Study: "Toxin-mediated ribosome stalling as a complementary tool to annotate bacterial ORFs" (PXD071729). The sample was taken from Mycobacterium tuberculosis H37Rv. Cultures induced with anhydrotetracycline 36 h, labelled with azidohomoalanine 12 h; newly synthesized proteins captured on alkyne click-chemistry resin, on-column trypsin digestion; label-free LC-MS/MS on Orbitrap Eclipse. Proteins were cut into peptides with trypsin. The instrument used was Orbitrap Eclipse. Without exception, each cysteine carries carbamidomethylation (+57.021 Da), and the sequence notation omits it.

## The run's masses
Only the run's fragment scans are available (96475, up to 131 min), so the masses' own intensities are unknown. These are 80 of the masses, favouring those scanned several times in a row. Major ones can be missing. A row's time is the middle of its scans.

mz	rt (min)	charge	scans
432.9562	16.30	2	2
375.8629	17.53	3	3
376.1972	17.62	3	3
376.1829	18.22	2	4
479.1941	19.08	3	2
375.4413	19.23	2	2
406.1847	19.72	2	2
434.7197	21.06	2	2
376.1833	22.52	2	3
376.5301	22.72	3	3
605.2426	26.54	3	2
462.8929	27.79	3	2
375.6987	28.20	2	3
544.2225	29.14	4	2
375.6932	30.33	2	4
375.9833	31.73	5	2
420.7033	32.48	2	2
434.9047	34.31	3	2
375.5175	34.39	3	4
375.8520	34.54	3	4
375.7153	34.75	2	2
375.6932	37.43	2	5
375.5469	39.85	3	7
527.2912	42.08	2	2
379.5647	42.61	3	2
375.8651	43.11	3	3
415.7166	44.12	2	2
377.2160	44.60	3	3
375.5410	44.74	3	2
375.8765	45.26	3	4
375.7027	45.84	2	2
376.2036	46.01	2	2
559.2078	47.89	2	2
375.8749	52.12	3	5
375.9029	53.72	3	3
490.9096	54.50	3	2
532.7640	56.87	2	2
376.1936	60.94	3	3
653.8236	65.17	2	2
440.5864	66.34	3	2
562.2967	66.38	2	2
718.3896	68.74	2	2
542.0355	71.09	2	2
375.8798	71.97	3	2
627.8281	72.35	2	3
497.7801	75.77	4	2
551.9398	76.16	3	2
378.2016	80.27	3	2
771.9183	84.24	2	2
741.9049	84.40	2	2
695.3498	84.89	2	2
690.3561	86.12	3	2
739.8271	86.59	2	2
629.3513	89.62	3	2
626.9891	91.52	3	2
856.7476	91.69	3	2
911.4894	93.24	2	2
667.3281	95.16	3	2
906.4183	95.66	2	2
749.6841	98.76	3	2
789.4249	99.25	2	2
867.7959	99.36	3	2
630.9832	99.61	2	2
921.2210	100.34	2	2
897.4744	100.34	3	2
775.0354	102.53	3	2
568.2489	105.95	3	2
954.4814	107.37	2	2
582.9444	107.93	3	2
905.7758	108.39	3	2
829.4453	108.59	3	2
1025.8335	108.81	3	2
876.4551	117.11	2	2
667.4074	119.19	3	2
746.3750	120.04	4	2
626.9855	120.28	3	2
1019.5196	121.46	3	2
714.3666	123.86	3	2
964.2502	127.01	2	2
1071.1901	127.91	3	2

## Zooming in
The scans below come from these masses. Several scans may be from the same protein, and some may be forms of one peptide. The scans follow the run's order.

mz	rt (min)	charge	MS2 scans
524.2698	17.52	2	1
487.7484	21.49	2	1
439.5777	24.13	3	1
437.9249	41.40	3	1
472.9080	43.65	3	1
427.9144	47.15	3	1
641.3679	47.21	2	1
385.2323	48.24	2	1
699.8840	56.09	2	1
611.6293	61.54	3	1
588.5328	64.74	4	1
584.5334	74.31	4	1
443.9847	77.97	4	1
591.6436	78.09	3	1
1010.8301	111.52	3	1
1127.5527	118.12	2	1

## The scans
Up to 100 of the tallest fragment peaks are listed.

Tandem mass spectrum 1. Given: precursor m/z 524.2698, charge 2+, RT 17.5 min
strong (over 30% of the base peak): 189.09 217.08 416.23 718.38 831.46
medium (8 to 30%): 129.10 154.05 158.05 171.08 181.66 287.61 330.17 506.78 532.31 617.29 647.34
Peak assignments: 532.31 (y4) | 647.34 (y5) | 718.38 (y6) | 831.46 (y7) | 416.23 (y7++) | 217.08 (b2) | 330.17 (b3) | 129.10 (y1-H2O) | 189.09 (a2)
What it could be:
#1 SELADQKEK, 99%
From: Chaperone protein ClpB (clpB, P9WPD1)

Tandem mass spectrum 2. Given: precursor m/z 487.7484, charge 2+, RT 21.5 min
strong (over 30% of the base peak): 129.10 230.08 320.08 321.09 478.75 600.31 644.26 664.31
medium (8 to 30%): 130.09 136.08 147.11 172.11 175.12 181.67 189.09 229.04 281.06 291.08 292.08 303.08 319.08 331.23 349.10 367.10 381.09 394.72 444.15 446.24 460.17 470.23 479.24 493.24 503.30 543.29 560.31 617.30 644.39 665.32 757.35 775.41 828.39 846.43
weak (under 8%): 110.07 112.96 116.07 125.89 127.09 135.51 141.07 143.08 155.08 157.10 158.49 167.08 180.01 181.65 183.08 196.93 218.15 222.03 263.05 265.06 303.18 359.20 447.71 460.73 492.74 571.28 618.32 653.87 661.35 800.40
Peak assignments: 147.11 (y1) | 218.15 (y2) | 331.23 (y3) | 618.32 (y6) | 644.26 (b6) | 757.35 (b7) | 828.39 (b8) | 129.10 (y1-H2O) | 130.09 (y1-NH3) | 183.08 (b2-H2O)
What it could be:
#1 AERDGDLAK, 60%
From: Chaperone protein ClpB (clpB, P9WPD1), if the peptide is right

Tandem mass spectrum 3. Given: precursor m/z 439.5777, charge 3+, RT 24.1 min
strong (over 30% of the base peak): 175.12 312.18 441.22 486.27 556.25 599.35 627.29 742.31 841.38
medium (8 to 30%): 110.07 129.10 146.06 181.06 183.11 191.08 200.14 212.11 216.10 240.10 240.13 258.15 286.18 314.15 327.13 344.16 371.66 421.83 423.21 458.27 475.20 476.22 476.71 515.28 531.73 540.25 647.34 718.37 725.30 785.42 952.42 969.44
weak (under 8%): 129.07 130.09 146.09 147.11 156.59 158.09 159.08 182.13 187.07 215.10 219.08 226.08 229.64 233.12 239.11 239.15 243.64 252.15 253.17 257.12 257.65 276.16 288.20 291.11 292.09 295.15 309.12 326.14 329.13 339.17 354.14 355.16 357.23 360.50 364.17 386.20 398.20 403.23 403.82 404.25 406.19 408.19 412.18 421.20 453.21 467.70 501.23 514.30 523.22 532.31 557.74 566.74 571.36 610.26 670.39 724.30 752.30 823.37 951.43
Relative to scan 1, the neutral mass is about 269.19 Da heavier. Recurring here: scan 1's y4, y5 and y6. Shifted by that mass: scan 1's b2 to 486.27 (b4 here), b3 to 599.35 (b5 here).
Peak assignments: 147.11 (y1) | 276.16 (y2) | 404.25 (y3) | 532.31 (y4) | 647.34 (y5) | 718.37 (y6) | 357.23 (b3) | 486.27 (b4) | 243.64 (b4++) | 599.35 (b5) | 670.39 (b6) | 785.42 (b7) | 129.10 (y1-H2O) | 130.09 (y1-NH3) | 258.15 (y2-H2O) | 514.30 (y4-H2O) | 515.28 (y4-NH3) | 257.65 (y4-H2O++) | 253.17 (b2-NH3) | 458.27 (a4) | 571.36 (a5)
What it could be:
#1 LRSELADQKEK, 99%
From: Chaperone protein ClpB (clpB, P9WPD1)
Probably co-isolated: MSQQVDADEHR, charge 3, m/z 439.20; its peaks: 175.12 (y1) | 219.08 (b2) | 312.18 (y2) | 441.22 (y3) | 475.20 (b4) | 556.25 (y4) | 627.29 (y5) | 742.31 (y6) | 841.38 (y7) | 969.44 (y8)

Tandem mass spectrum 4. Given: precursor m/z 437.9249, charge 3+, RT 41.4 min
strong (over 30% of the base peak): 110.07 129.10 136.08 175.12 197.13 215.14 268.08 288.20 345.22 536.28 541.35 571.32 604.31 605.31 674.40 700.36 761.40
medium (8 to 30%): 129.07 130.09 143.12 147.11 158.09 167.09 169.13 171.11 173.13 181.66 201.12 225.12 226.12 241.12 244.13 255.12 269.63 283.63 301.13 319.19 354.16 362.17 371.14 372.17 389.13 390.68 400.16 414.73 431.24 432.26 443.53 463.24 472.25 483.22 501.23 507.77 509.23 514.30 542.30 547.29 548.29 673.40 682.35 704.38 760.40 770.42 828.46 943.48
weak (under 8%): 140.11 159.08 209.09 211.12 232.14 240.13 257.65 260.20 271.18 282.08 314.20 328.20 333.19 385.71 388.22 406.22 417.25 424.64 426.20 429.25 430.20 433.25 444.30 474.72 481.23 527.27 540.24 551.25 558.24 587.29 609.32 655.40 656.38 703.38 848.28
Peak assignments: 175.12 (y1) | 232.14 (y2) | 345.22 (y3) | 444.30 (y4) | 541.35 (y5) | 271.18 (y5++) | 656.38 (y6) | 542.30 (b5) | 328.20 (b6++) | 770.42 (b7) | 385.71 (b7++) | 158.09 (y1-NH3) | 211.12 (b2-NH3) | 319.19 (b6-H2O++)
What it could be:
#1 AREGKLDPVIGR as its M+1 isotope, 90%
From: Chaperone protein ClpB (clpB, P9WPD1)

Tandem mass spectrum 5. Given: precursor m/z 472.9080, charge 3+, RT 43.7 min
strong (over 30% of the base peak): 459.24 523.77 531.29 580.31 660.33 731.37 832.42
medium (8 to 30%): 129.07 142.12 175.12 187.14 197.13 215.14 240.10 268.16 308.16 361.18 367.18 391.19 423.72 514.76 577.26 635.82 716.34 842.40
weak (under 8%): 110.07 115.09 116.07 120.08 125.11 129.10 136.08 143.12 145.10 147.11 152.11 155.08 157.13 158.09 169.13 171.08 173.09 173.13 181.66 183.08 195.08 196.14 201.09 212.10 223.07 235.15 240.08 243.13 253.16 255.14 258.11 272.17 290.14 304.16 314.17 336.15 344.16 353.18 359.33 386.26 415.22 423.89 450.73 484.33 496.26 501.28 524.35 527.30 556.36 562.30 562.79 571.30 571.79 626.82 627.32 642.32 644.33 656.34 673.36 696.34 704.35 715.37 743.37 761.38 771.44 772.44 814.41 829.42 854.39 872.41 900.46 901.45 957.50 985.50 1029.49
Peak assignments: 175.12 (y1) | 304.16 (y2) | 391.19 (y3) | 577.26 (y5) | 367.18 (y6++) | 423.72 (y7++) | 459.24 (y8++) | 523.77 (y9++) | 580.31 (y10++) | 644.33 (y11++) | 258.11 (b2) | 158.09 (y1-NH3) | 716.34 (y6-NH3) | 829.42 (y7-NH3) | 415.22 (y7-NH3++) | 900.46 (y8-NH3) | 450.73 (y8-NH3++) | 1029.49 (y9-NH3) | 514.76 (y9-H2O++) | 571.30 (y10-H2O++) | 571.79 (y10-NH3++) | 635.82 (y11-NH3++) | 240.10 (b2-H2O) | 353.18 (b3-H2O) | 173.09 (int. EA-CO) | 183.08 (int. EA-H2O) | 201.09 (int. EA) | 215.14 (int. LE-CO) | 243.13 (int. LE) | 314.17 (int. LEA)
What it could be:
#1 EQLEALRGESER, 99%
From: Chaperone protein ClpB (clpB, P9WPD1)

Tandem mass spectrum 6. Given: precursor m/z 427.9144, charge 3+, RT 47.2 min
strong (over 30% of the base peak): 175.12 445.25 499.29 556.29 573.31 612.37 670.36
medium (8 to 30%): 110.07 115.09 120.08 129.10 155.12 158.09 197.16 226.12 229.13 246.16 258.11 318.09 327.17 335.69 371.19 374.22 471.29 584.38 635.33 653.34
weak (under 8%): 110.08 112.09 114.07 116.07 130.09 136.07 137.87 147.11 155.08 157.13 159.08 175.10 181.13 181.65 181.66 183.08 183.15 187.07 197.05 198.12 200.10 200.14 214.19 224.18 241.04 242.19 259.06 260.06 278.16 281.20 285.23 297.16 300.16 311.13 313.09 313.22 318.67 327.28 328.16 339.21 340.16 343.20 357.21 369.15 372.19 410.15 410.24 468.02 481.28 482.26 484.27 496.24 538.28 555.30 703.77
Peak assignments: 175.12 (y1) | 246.16 (y2) | 374.22 (y3) | 445.25 (y4) | 573.31 (y5) | 670.36 (y6) | 335.69 (y6++) | 242.19 (b2) | 357.21 (b3) | 499.29 (b5) | 612.37 (b6) | 158.09 (y1-NH3) | 229.13 (y2-NH3) | 556.29 (y5-NH3) | 653.34 (y6-NH3) | 327.17 (y6-NH3++) | 224.18 (b2-H2O) | 339.21 (b3-H2O) | 410.24 (b4-H2O) | 481.28 (b5-H2O) | 482.26 (b5-NH3) | 214.19 (a2) | 471.29 (a5) | 584.38 (a6) | 159.08 (int. DA-CO) | 187.07 (int. DA) | 198.12 (int. PQ-CO) | 200.10 (int. QA) | 226.12 (int. PQ) | 258.11 (int. DAA) | 297.16 (int. PQA) | 300.16 (int. LDA) | 328.16 (int. QAQ) | 371.19 (int. LDAA) | 112.09 (R-NH3 immonium)
What it could be:
#1 KLDAALPQAQAR, 99%
From: Chaperone protein ClpB (clpB, P9WPD1)

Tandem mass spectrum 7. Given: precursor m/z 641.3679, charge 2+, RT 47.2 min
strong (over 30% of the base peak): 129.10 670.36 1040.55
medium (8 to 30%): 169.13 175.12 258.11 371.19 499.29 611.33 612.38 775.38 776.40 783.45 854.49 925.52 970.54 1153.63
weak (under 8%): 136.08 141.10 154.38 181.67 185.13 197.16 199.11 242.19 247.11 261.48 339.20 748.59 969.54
Same neutral mass as scan 6, at another charge and at about the same time. Recurring here: that scan's b2, b5, b6, y1 and y6.
Peak assignments: 175.12 (y1) | 670.36 (y6) | 783.45 (y7) | 854.49 (y8) | 925.52 (y9) | 1040.55 (y10) | 1153.63 (y11) | 242.19 (b2) | 499.29 (b5) | 612.38 (b6) | 339.20 (b3-H2O) | 185.13 (int. AL) | 258.11 (int. DAA) | 371.19 (int. LDAA)
What it could be:
#1 KLDAALPQAQAR, 99%
From: Chaperone protein ClpB (clpB, P9WPD1)

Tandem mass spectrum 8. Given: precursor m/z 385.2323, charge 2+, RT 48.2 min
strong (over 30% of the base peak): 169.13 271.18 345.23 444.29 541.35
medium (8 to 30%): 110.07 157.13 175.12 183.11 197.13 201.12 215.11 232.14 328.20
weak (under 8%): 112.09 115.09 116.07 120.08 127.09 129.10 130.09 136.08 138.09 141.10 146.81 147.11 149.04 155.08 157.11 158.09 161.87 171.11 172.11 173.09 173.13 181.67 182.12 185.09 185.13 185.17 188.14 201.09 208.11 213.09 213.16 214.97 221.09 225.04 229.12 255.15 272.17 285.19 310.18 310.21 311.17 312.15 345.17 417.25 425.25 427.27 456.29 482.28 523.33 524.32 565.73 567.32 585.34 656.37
Peak assignments: 175.12 (y1) | 232.14 (y2) | 345.23 (y3) | 444.29 (y4) | 541.35 (y5) | 271.18 (y5++) | 656.37 (y6) | 229.12 (b2) | 157.11 (y1-H2O) | 158.09 (y1-NH3) | 215.11 (y2-NH3) | 328.20 (y3-NH3) | 427.27 (y4-NH3) | 524.32 (y5-NH3) | 201.12 (a2) | 169.13 (int. PV-CO) | 171.11 (int. IG) | 185.09 (int. DP-CO) | 185.17 (int. VI-CO) | 197.13 (int. PV) | 213.09 (int. DP) | 213.16 (int. VI) | 310.21 (int. PVI) | 312.15 (int. DPV) | 112.09 (R-NH3 immonium)
What it could be:
#1 LDPVIGR, 99%
From: Chaperone protein ClpB (clpB, P9WPD1) (or a close relative)

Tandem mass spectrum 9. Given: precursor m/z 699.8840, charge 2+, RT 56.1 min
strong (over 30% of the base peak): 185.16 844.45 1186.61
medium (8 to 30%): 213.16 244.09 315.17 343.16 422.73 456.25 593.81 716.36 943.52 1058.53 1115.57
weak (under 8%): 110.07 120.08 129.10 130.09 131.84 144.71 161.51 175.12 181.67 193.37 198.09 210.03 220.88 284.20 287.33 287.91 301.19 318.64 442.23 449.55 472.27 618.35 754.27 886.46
Peak assignments: 618.35 (y5) | 844.45 (y7) | 422.73 (y7++) | 943.52 (y8) | 472.27 (y8++) | 1115.57 (y10) | 1186.61 (y11) | 593.81 (y11++) | 213.16 (b2) | 284.20 (b3) | 456.25 (b5) | 129.10 (y1-H2O) | 130.09 (y1-NH3) | 185.16 (a2) | 244.09 (int. AGD) | 343.16 (int. VAGD)
What it could be:
#1 IVAGDVPESLRDK, 99%
From: Chaperone protein ClpB (clpB, P9WPD1)

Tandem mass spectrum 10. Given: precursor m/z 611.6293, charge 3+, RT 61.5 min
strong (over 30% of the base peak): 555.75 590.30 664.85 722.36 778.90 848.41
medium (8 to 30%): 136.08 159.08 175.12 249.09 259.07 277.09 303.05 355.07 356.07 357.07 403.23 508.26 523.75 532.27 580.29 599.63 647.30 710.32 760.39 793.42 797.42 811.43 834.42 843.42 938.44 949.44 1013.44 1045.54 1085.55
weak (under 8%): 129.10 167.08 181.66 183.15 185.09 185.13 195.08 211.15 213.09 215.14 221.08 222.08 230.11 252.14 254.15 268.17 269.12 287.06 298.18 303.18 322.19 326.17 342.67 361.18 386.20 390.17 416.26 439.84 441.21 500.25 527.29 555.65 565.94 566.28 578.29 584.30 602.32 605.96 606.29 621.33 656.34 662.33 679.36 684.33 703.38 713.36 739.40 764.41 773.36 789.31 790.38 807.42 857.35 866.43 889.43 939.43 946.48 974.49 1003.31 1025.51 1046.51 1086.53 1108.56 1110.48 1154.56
Peak assignments: 175.12 (y1) | 403.23 (y3) | 532.27 (y4) | 647.30 (y5) | 760.39 (y6) | 889.43 (y7) | 1085.55 (y9) | 621.33 (y10++) | 664.85 (y11++) | 722.36 (y12++) | 778.90 (y13++) | 843.42 (y14++) | 277.09 (b2) | 390.17 (b3) | 386.20 (y3-NH3) | 656.34 (y11-NH3++) | 713.36 (y12-H2O++) | 834.42 (y14-H2O++) | 213.09 (b2-CH4SO) | 259.07 (b2-H2O) | 326.17 (b3-CH4SO) | 684.33 (b6-CH4SO) | 249.09 (a2) | 590.30 (prec-CH4SO+++) | 605.96 (prec-NH3+++) | 606.29 (prec-NH3+++ iso1)
What it could be:
#1 M(+15.99)EIDSRPVEIDEVER, 99%
From: Chaperone protein ClpB (clpB, P9WPD1)
Probably co-isolated: IPGVM(+15.99)GSDEFR, charge 2, m/z 612.29; its peaks: 211.15 (b2) | 268.17 (b3) | 322.19 (y2) | 710.32 (y6) | 773.36 (b8) | 857.35 (y7) | 1013.44 (y9) | 1110.48 (y10)

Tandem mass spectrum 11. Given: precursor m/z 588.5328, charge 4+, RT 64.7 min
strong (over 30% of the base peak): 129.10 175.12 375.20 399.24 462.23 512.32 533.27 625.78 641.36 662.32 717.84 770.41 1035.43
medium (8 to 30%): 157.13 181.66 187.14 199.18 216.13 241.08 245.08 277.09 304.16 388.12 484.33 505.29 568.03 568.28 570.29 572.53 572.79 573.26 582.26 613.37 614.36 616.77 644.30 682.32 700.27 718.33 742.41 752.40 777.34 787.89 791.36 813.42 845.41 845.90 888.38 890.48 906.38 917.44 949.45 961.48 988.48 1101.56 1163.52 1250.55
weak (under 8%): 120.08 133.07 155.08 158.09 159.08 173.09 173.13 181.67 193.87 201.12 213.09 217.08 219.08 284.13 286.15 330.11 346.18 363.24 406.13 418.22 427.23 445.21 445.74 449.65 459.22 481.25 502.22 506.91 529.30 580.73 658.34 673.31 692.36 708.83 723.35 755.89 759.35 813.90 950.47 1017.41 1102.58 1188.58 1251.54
Peak assignments: 175.12 (y1) | 304.16 (y2) | 375.20 (y3) | 462.23 (y4) | 533.27 (y5) | 662.32 (y6) | 777.34 (y7) | 906.38 (y8) | 1035.43 (y9) | 1163.52 (y10) | 582.26 (y10++) | 1250.55 (y11) | 625.78 (y11++) | 682.32 (y12++) | 717.84 (y13++) | 791.36 (y14++) | 399.24 (b3) | 512.32 (b4) | 641.36 (b5) | 770.41 (b6) | 917.44 (b7) | 459.22 (b7++) | 988.48 (b8) | 1101.56 (b9) | 787.89 (b13++) | 845.41 (b14++) | 158.09 (y1-NH3) | 286.15 (y2-H2O) | 445.21 (y4-NH3) | 644.30 (y6-H2O) | 888.38 (y8-H2O) | 1017.41 (y9-H2O) | 573.26 (y10-H2O++) | 616.77 (y11-H2O++) | 708.83 (y13-H2O++) | 752.40 (b6-H2O) | 484.33 (a4) | 613.37 (a5) | 742.41 (a6) | 572.53 (prec-CH4SO++++) | 159.08 (int. AS) | 173.13 (int. LS-CO) | 201.12 (int. LS) | 216.13 (int. SK) | 217.08 (int. ED-CO) | 219.08 (int. M(+15.99)A) | 245.08 (int. ED) | 277.09 (int. EM(+15.99)) | 388.12 (int. EEM(+15.99)-H2O) | 406.13 (int. EEM(+15.99)) | 572.79 (prec-CH4SO++++ iso1) | 845.90 (b14++ iso1)
What it could be:
#1 RLEIEEM(+15.99)ALSKEEDEASAER, 99%
From: Chaperone protein ClpB (clpB, P9WPD1)

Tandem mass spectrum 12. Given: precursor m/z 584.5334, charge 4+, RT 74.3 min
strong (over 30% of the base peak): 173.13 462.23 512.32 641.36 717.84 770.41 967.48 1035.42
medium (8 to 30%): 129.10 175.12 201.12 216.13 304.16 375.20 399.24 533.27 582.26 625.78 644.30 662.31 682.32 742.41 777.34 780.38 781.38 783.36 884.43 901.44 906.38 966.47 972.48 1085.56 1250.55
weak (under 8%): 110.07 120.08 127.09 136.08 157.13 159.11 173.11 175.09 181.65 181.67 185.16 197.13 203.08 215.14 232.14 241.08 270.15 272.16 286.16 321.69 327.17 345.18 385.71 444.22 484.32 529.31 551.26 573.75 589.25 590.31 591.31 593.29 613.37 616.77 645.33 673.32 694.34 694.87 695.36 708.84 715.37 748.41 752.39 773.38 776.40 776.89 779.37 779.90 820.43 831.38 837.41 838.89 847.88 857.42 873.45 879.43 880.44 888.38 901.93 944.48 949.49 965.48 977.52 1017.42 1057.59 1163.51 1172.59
Against scan 11, the neutral mass is about 16.00 Da lighter. Recurring here: scan 11's y8, y9, y10, y10++, y11, y11++, y12++ and y13++. Shifted by that mass, divided by the ion's charge: that scan's b7 to 901.44, b8 to 972.48, b9 to 1085.56, b13++ to 779.90, b14++ to 837.41.
Peak assignments: 175.12 (y1) | 304.16 (y2) | 375.20 (y3) | 462.23 (y4) | 533.27 (y5) | 662.31 (y6) | 777.34 (y7) | 906.38 (y8) | 1035.42 (y9) | 1163.51 (y10) | 582.26 (y10++) | 1250.55 (y11) | 625.78 (y11++) | 682.32 (y12++) | 717.84 (y13++) | 783.36 (y14++) | 847.88 (y15++) | 399.24 (b3) | 512.32 (b4) | 641.36 (b5) | 770.41 (b6) | 385.71 (b6++) | 901.44 (b7) | 972.48 (b8) | 1085.56 (b9) | 1172.59 (b10) | 715.37 (b12++) | 779.90 (b13++) | 837.41 (b14++) | 901.93 (b15++) | 444.22 (y4-H2O) | 644.30 (y6-H2O) | 1017.42 (y9-H2O) | 573.75 (y10-NH3++) | 616.77 (y11-H2O++) | 673.32 (y12-H2O++) | 708.84 (y13-H2O++) | 127.09 (b2-NH3++) | 752.39 (b6-H2O) | 484.32 (a4) | 613.37 (a5) | 742.41 (a6) | 873.45 (a7) | 173.13 (int. LS-CO) | 175.09 (int. MA-CO) | 201.12 (int. LS) | 203.08 (int. MA) | 216.13 (int. SK) | 327.17 (int. SKE-H2O) | 345.18 (int. SKE)
What it could be:
#1 RLEIEEMALSKEEDEASAER, 99%
From: Chaperone protein ClpB (clpB, P9WPD1)

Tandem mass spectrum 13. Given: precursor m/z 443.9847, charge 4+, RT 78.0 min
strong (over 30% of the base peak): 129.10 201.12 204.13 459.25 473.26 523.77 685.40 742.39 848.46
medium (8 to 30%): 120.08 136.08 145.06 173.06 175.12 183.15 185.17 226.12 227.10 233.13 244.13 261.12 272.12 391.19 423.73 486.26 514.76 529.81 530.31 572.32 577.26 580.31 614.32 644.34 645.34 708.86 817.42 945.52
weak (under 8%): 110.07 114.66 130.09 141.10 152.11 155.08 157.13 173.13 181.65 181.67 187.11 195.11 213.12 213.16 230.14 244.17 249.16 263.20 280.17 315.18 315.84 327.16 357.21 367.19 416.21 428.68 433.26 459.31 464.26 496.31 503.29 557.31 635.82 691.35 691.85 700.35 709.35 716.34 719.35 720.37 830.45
Against scan 5, this peptide measures about 356.21 Da heavier. The peaks in common include that scan's y3, y5, y6++, y7++, y8++, y9++, y10++ and y11++. Moved by the same mass: that scan's b2 to 614.32 (b5 here).
Peak assignments: 175.12 (y1) | 391.19 (y3) | 577.26 (y5) | 367.19 (y6++) | 423.73 (y7++) | 459.25 (y8++) | 523.77 (y9++) | 580.31 (y10++) | 644.34 (y11++) | 708.86 (y12++) | 357.21 (b3) | 486.26 (b4) | 614.32 (b5) | 716.34 (y6-NH3) | 514.76 (y9-H2O++) | 635.82 (y11-NH3++) | 700.35 (y12-NH3++) | 201.12 (a2)
What it could be:
#1 DLKEQLEALRGESER, 98%
From: Chaperone protein ClpB (clpB, P9WPD1)

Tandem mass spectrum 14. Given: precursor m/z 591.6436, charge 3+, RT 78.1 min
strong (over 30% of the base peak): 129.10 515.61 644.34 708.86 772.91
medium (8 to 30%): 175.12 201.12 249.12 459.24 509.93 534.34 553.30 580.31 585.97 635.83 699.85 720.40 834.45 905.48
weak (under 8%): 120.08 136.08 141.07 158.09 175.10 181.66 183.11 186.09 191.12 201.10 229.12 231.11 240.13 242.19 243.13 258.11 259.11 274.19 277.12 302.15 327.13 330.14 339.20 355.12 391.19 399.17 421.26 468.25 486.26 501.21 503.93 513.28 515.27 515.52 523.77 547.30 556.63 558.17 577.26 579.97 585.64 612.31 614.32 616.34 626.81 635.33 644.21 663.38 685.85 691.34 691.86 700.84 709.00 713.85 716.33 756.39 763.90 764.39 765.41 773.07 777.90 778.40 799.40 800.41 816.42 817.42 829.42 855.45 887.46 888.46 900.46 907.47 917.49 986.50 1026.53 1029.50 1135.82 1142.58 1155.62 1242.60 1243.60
The same neutral mass as scan 13, at another charge and at about the same time. The peaks in common include that scan's y1, y3, y5, y8++, y9++, y10++, y11++ and y12++.
Peak assignments: 175.12 (y1) | 391.19 (y3) | 577.26 (y5) | 917.49 (y8) | 459.24 (y8++) | 523.77 (y9++) | 580.31 (y10++) | 644.34 (y11++) | 708.86 (y12++) | 772.91 (y13++) | 515.61 (y13+++) | 553.30 (y14+++) | 229.12 (b2) | 486.26 (b4) | 614.32 (b5) | 158.09 (y1-NH3) | 716.33 (y6-NH3) | 829.42 (y7-NH3) | 900.46 (y8-NH3) | 1029.50 (y9-NH3) | 1142.58 (y10-NH3) | 635.33 (y11-H2O++) | 635.83 (y11-NH3++) | 699.85 (y12-H2O++) | 763.90 (y13-H2O++) | 764.39 (y13-NH3++) | 339.20 (b3-H2O) | 468.25 (b4-H2O) | 201.12 (a2) | 585.64 (prec-H2O+++) | 585.97 (prec-NH3+++) | 242.19 (int. LK) | 243.13 (int. LE) | 258.11 (int. EQ)
What it could be:
#1 DLKEQLEALRGESER, 99%
From: Chaperone protein ClpB (clpB, P9WPD1)
Probably co-isolated: EFANGEIFVR, charge 2, m/z 591.30; its peaks: 274.19 (y2) | 277.12 (b2) | 421.26 (y3) | 534.34 (y4) | 663.38 (y5) | 720.40 (y6) | 834.45 (y7) | 905.48 (y8)

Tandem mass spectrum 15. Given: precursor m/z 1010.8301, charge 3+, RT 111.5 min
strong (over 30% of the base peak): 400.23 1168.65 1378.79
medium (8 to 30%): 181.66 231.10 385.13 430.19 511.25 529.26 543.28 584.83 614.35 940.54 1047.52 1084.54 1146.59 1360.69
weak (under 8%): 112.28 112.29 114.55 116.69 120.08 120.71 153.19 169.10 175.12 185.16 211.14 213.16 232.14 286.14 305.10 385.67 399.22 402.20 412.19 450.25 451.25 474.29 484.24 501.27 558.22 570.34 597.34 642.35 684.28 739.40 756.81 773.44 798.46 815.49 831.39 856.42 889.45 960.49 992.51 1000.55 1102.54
Peak assignments: 175.12 (y1) | 232.14 (y2) | 400.23 (y4) | 570.34 (y6) | 889.45 (y8) | 960.49 (y9) | 1047.52 (y10) | 1146.59 (y11) | 1360.69 (y13) | 1102.54 (b9) | 856.42 (b7-H2O) | 1084.54 (b9-H2O) | 286.14 (int. EVG) | 385.13 (int. GPDD) | 399.22 (int. IADV)
What it could be:
#1 EQVM(+15.99)LKEEVGPDDIADVVSAW(+31.99)TGIPAGR, 40%
From: Chaperone protein ClpB (clpB, P9WPD1), if the peptide is right

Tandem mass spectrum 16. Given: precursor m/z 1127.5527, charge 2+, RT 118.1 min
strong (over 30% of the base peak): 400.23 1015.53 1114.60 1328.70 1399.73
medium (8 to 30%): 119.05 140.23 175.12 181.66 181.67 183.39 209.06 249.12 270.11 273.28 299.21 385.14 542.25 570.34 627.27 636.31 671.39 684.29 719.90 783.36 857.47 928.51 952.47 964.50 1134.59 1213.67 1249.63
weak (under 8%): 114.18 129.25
Peak assignments: 175.12 (y1) | 400.23 (y4) | 570.34 (y6) | 671.39 (y7) | 857.47 (y8) | 928.51 (y9) | 1015.53 (y10) | 1114.60 (y11) | 1213.67 (y12) | 1328.70 (y13) | 1399.73 (y14) | 627.27 (b6) | 270.11 (int. GPD) | 385.14 (int. GPDD)
What it could be:
#1 EEVGPDDIADVVSAWTGIPAGR, 99%
From: Chaperone protein ClpB (clpB, P9WPD1)

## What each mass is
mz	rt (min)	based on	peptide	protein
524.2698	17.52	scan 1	SELADQKEK	clpB
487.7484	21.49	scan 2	AERDGDLAK (uncertain)	clpB, if the peptide is right
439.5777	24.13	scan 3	LRSELADQKEK	clpB
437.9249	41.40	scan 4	AREGKLDPVIGR as its M+1 isotope	clpB
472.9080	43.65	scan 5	EQLEALRGESER	clpB
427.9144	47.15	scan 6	KLDAALPQAQAR	clpB
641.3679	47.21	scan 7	KLDAALPQAQAR	clpB
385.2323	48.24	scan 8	LDPVIGR	clpB (or a close relative)
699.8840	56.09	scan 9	IVAGDVPESLRDK	clpB
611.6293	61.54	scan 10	M(+15.99)EIDSRPVEIDEVER	clpB
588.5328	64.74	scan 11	RLEIEEM(+15.99)ALSKEEDEASAER	clpB
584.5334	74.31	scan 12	RLEIEEMALSKEEDEASAER	clpB
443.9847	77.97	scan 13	DLKEQLEALRGESER	clpB
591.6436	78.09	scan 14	DLKEQLEALRGESER	clpB
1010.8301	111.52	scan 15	EQVM(+15.99)LKEEVGPDDIADVVSAW(+31.99)TGIPAGR (only a guess)	clpB, if the peptide is right
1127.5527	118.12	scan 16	EEVGPDDIADVVSAWTGIPAGR	clpB

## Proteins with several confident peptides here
- Scans 1, 3, 4, 5, 6, 7, 8, 9, 10, 11, 12, 13, 14 and 16: 11 peptides of Chaperone protein ClpB (clpB, P9WPD1). These scans cover residues 172-183, 223-235, 404-418, 422-441, 445-455, 475-489, 513-524 and 531-552 of its 848 residues. 1 of the peptides could also come from a close relative. Scans 2 and 15 may belong here too.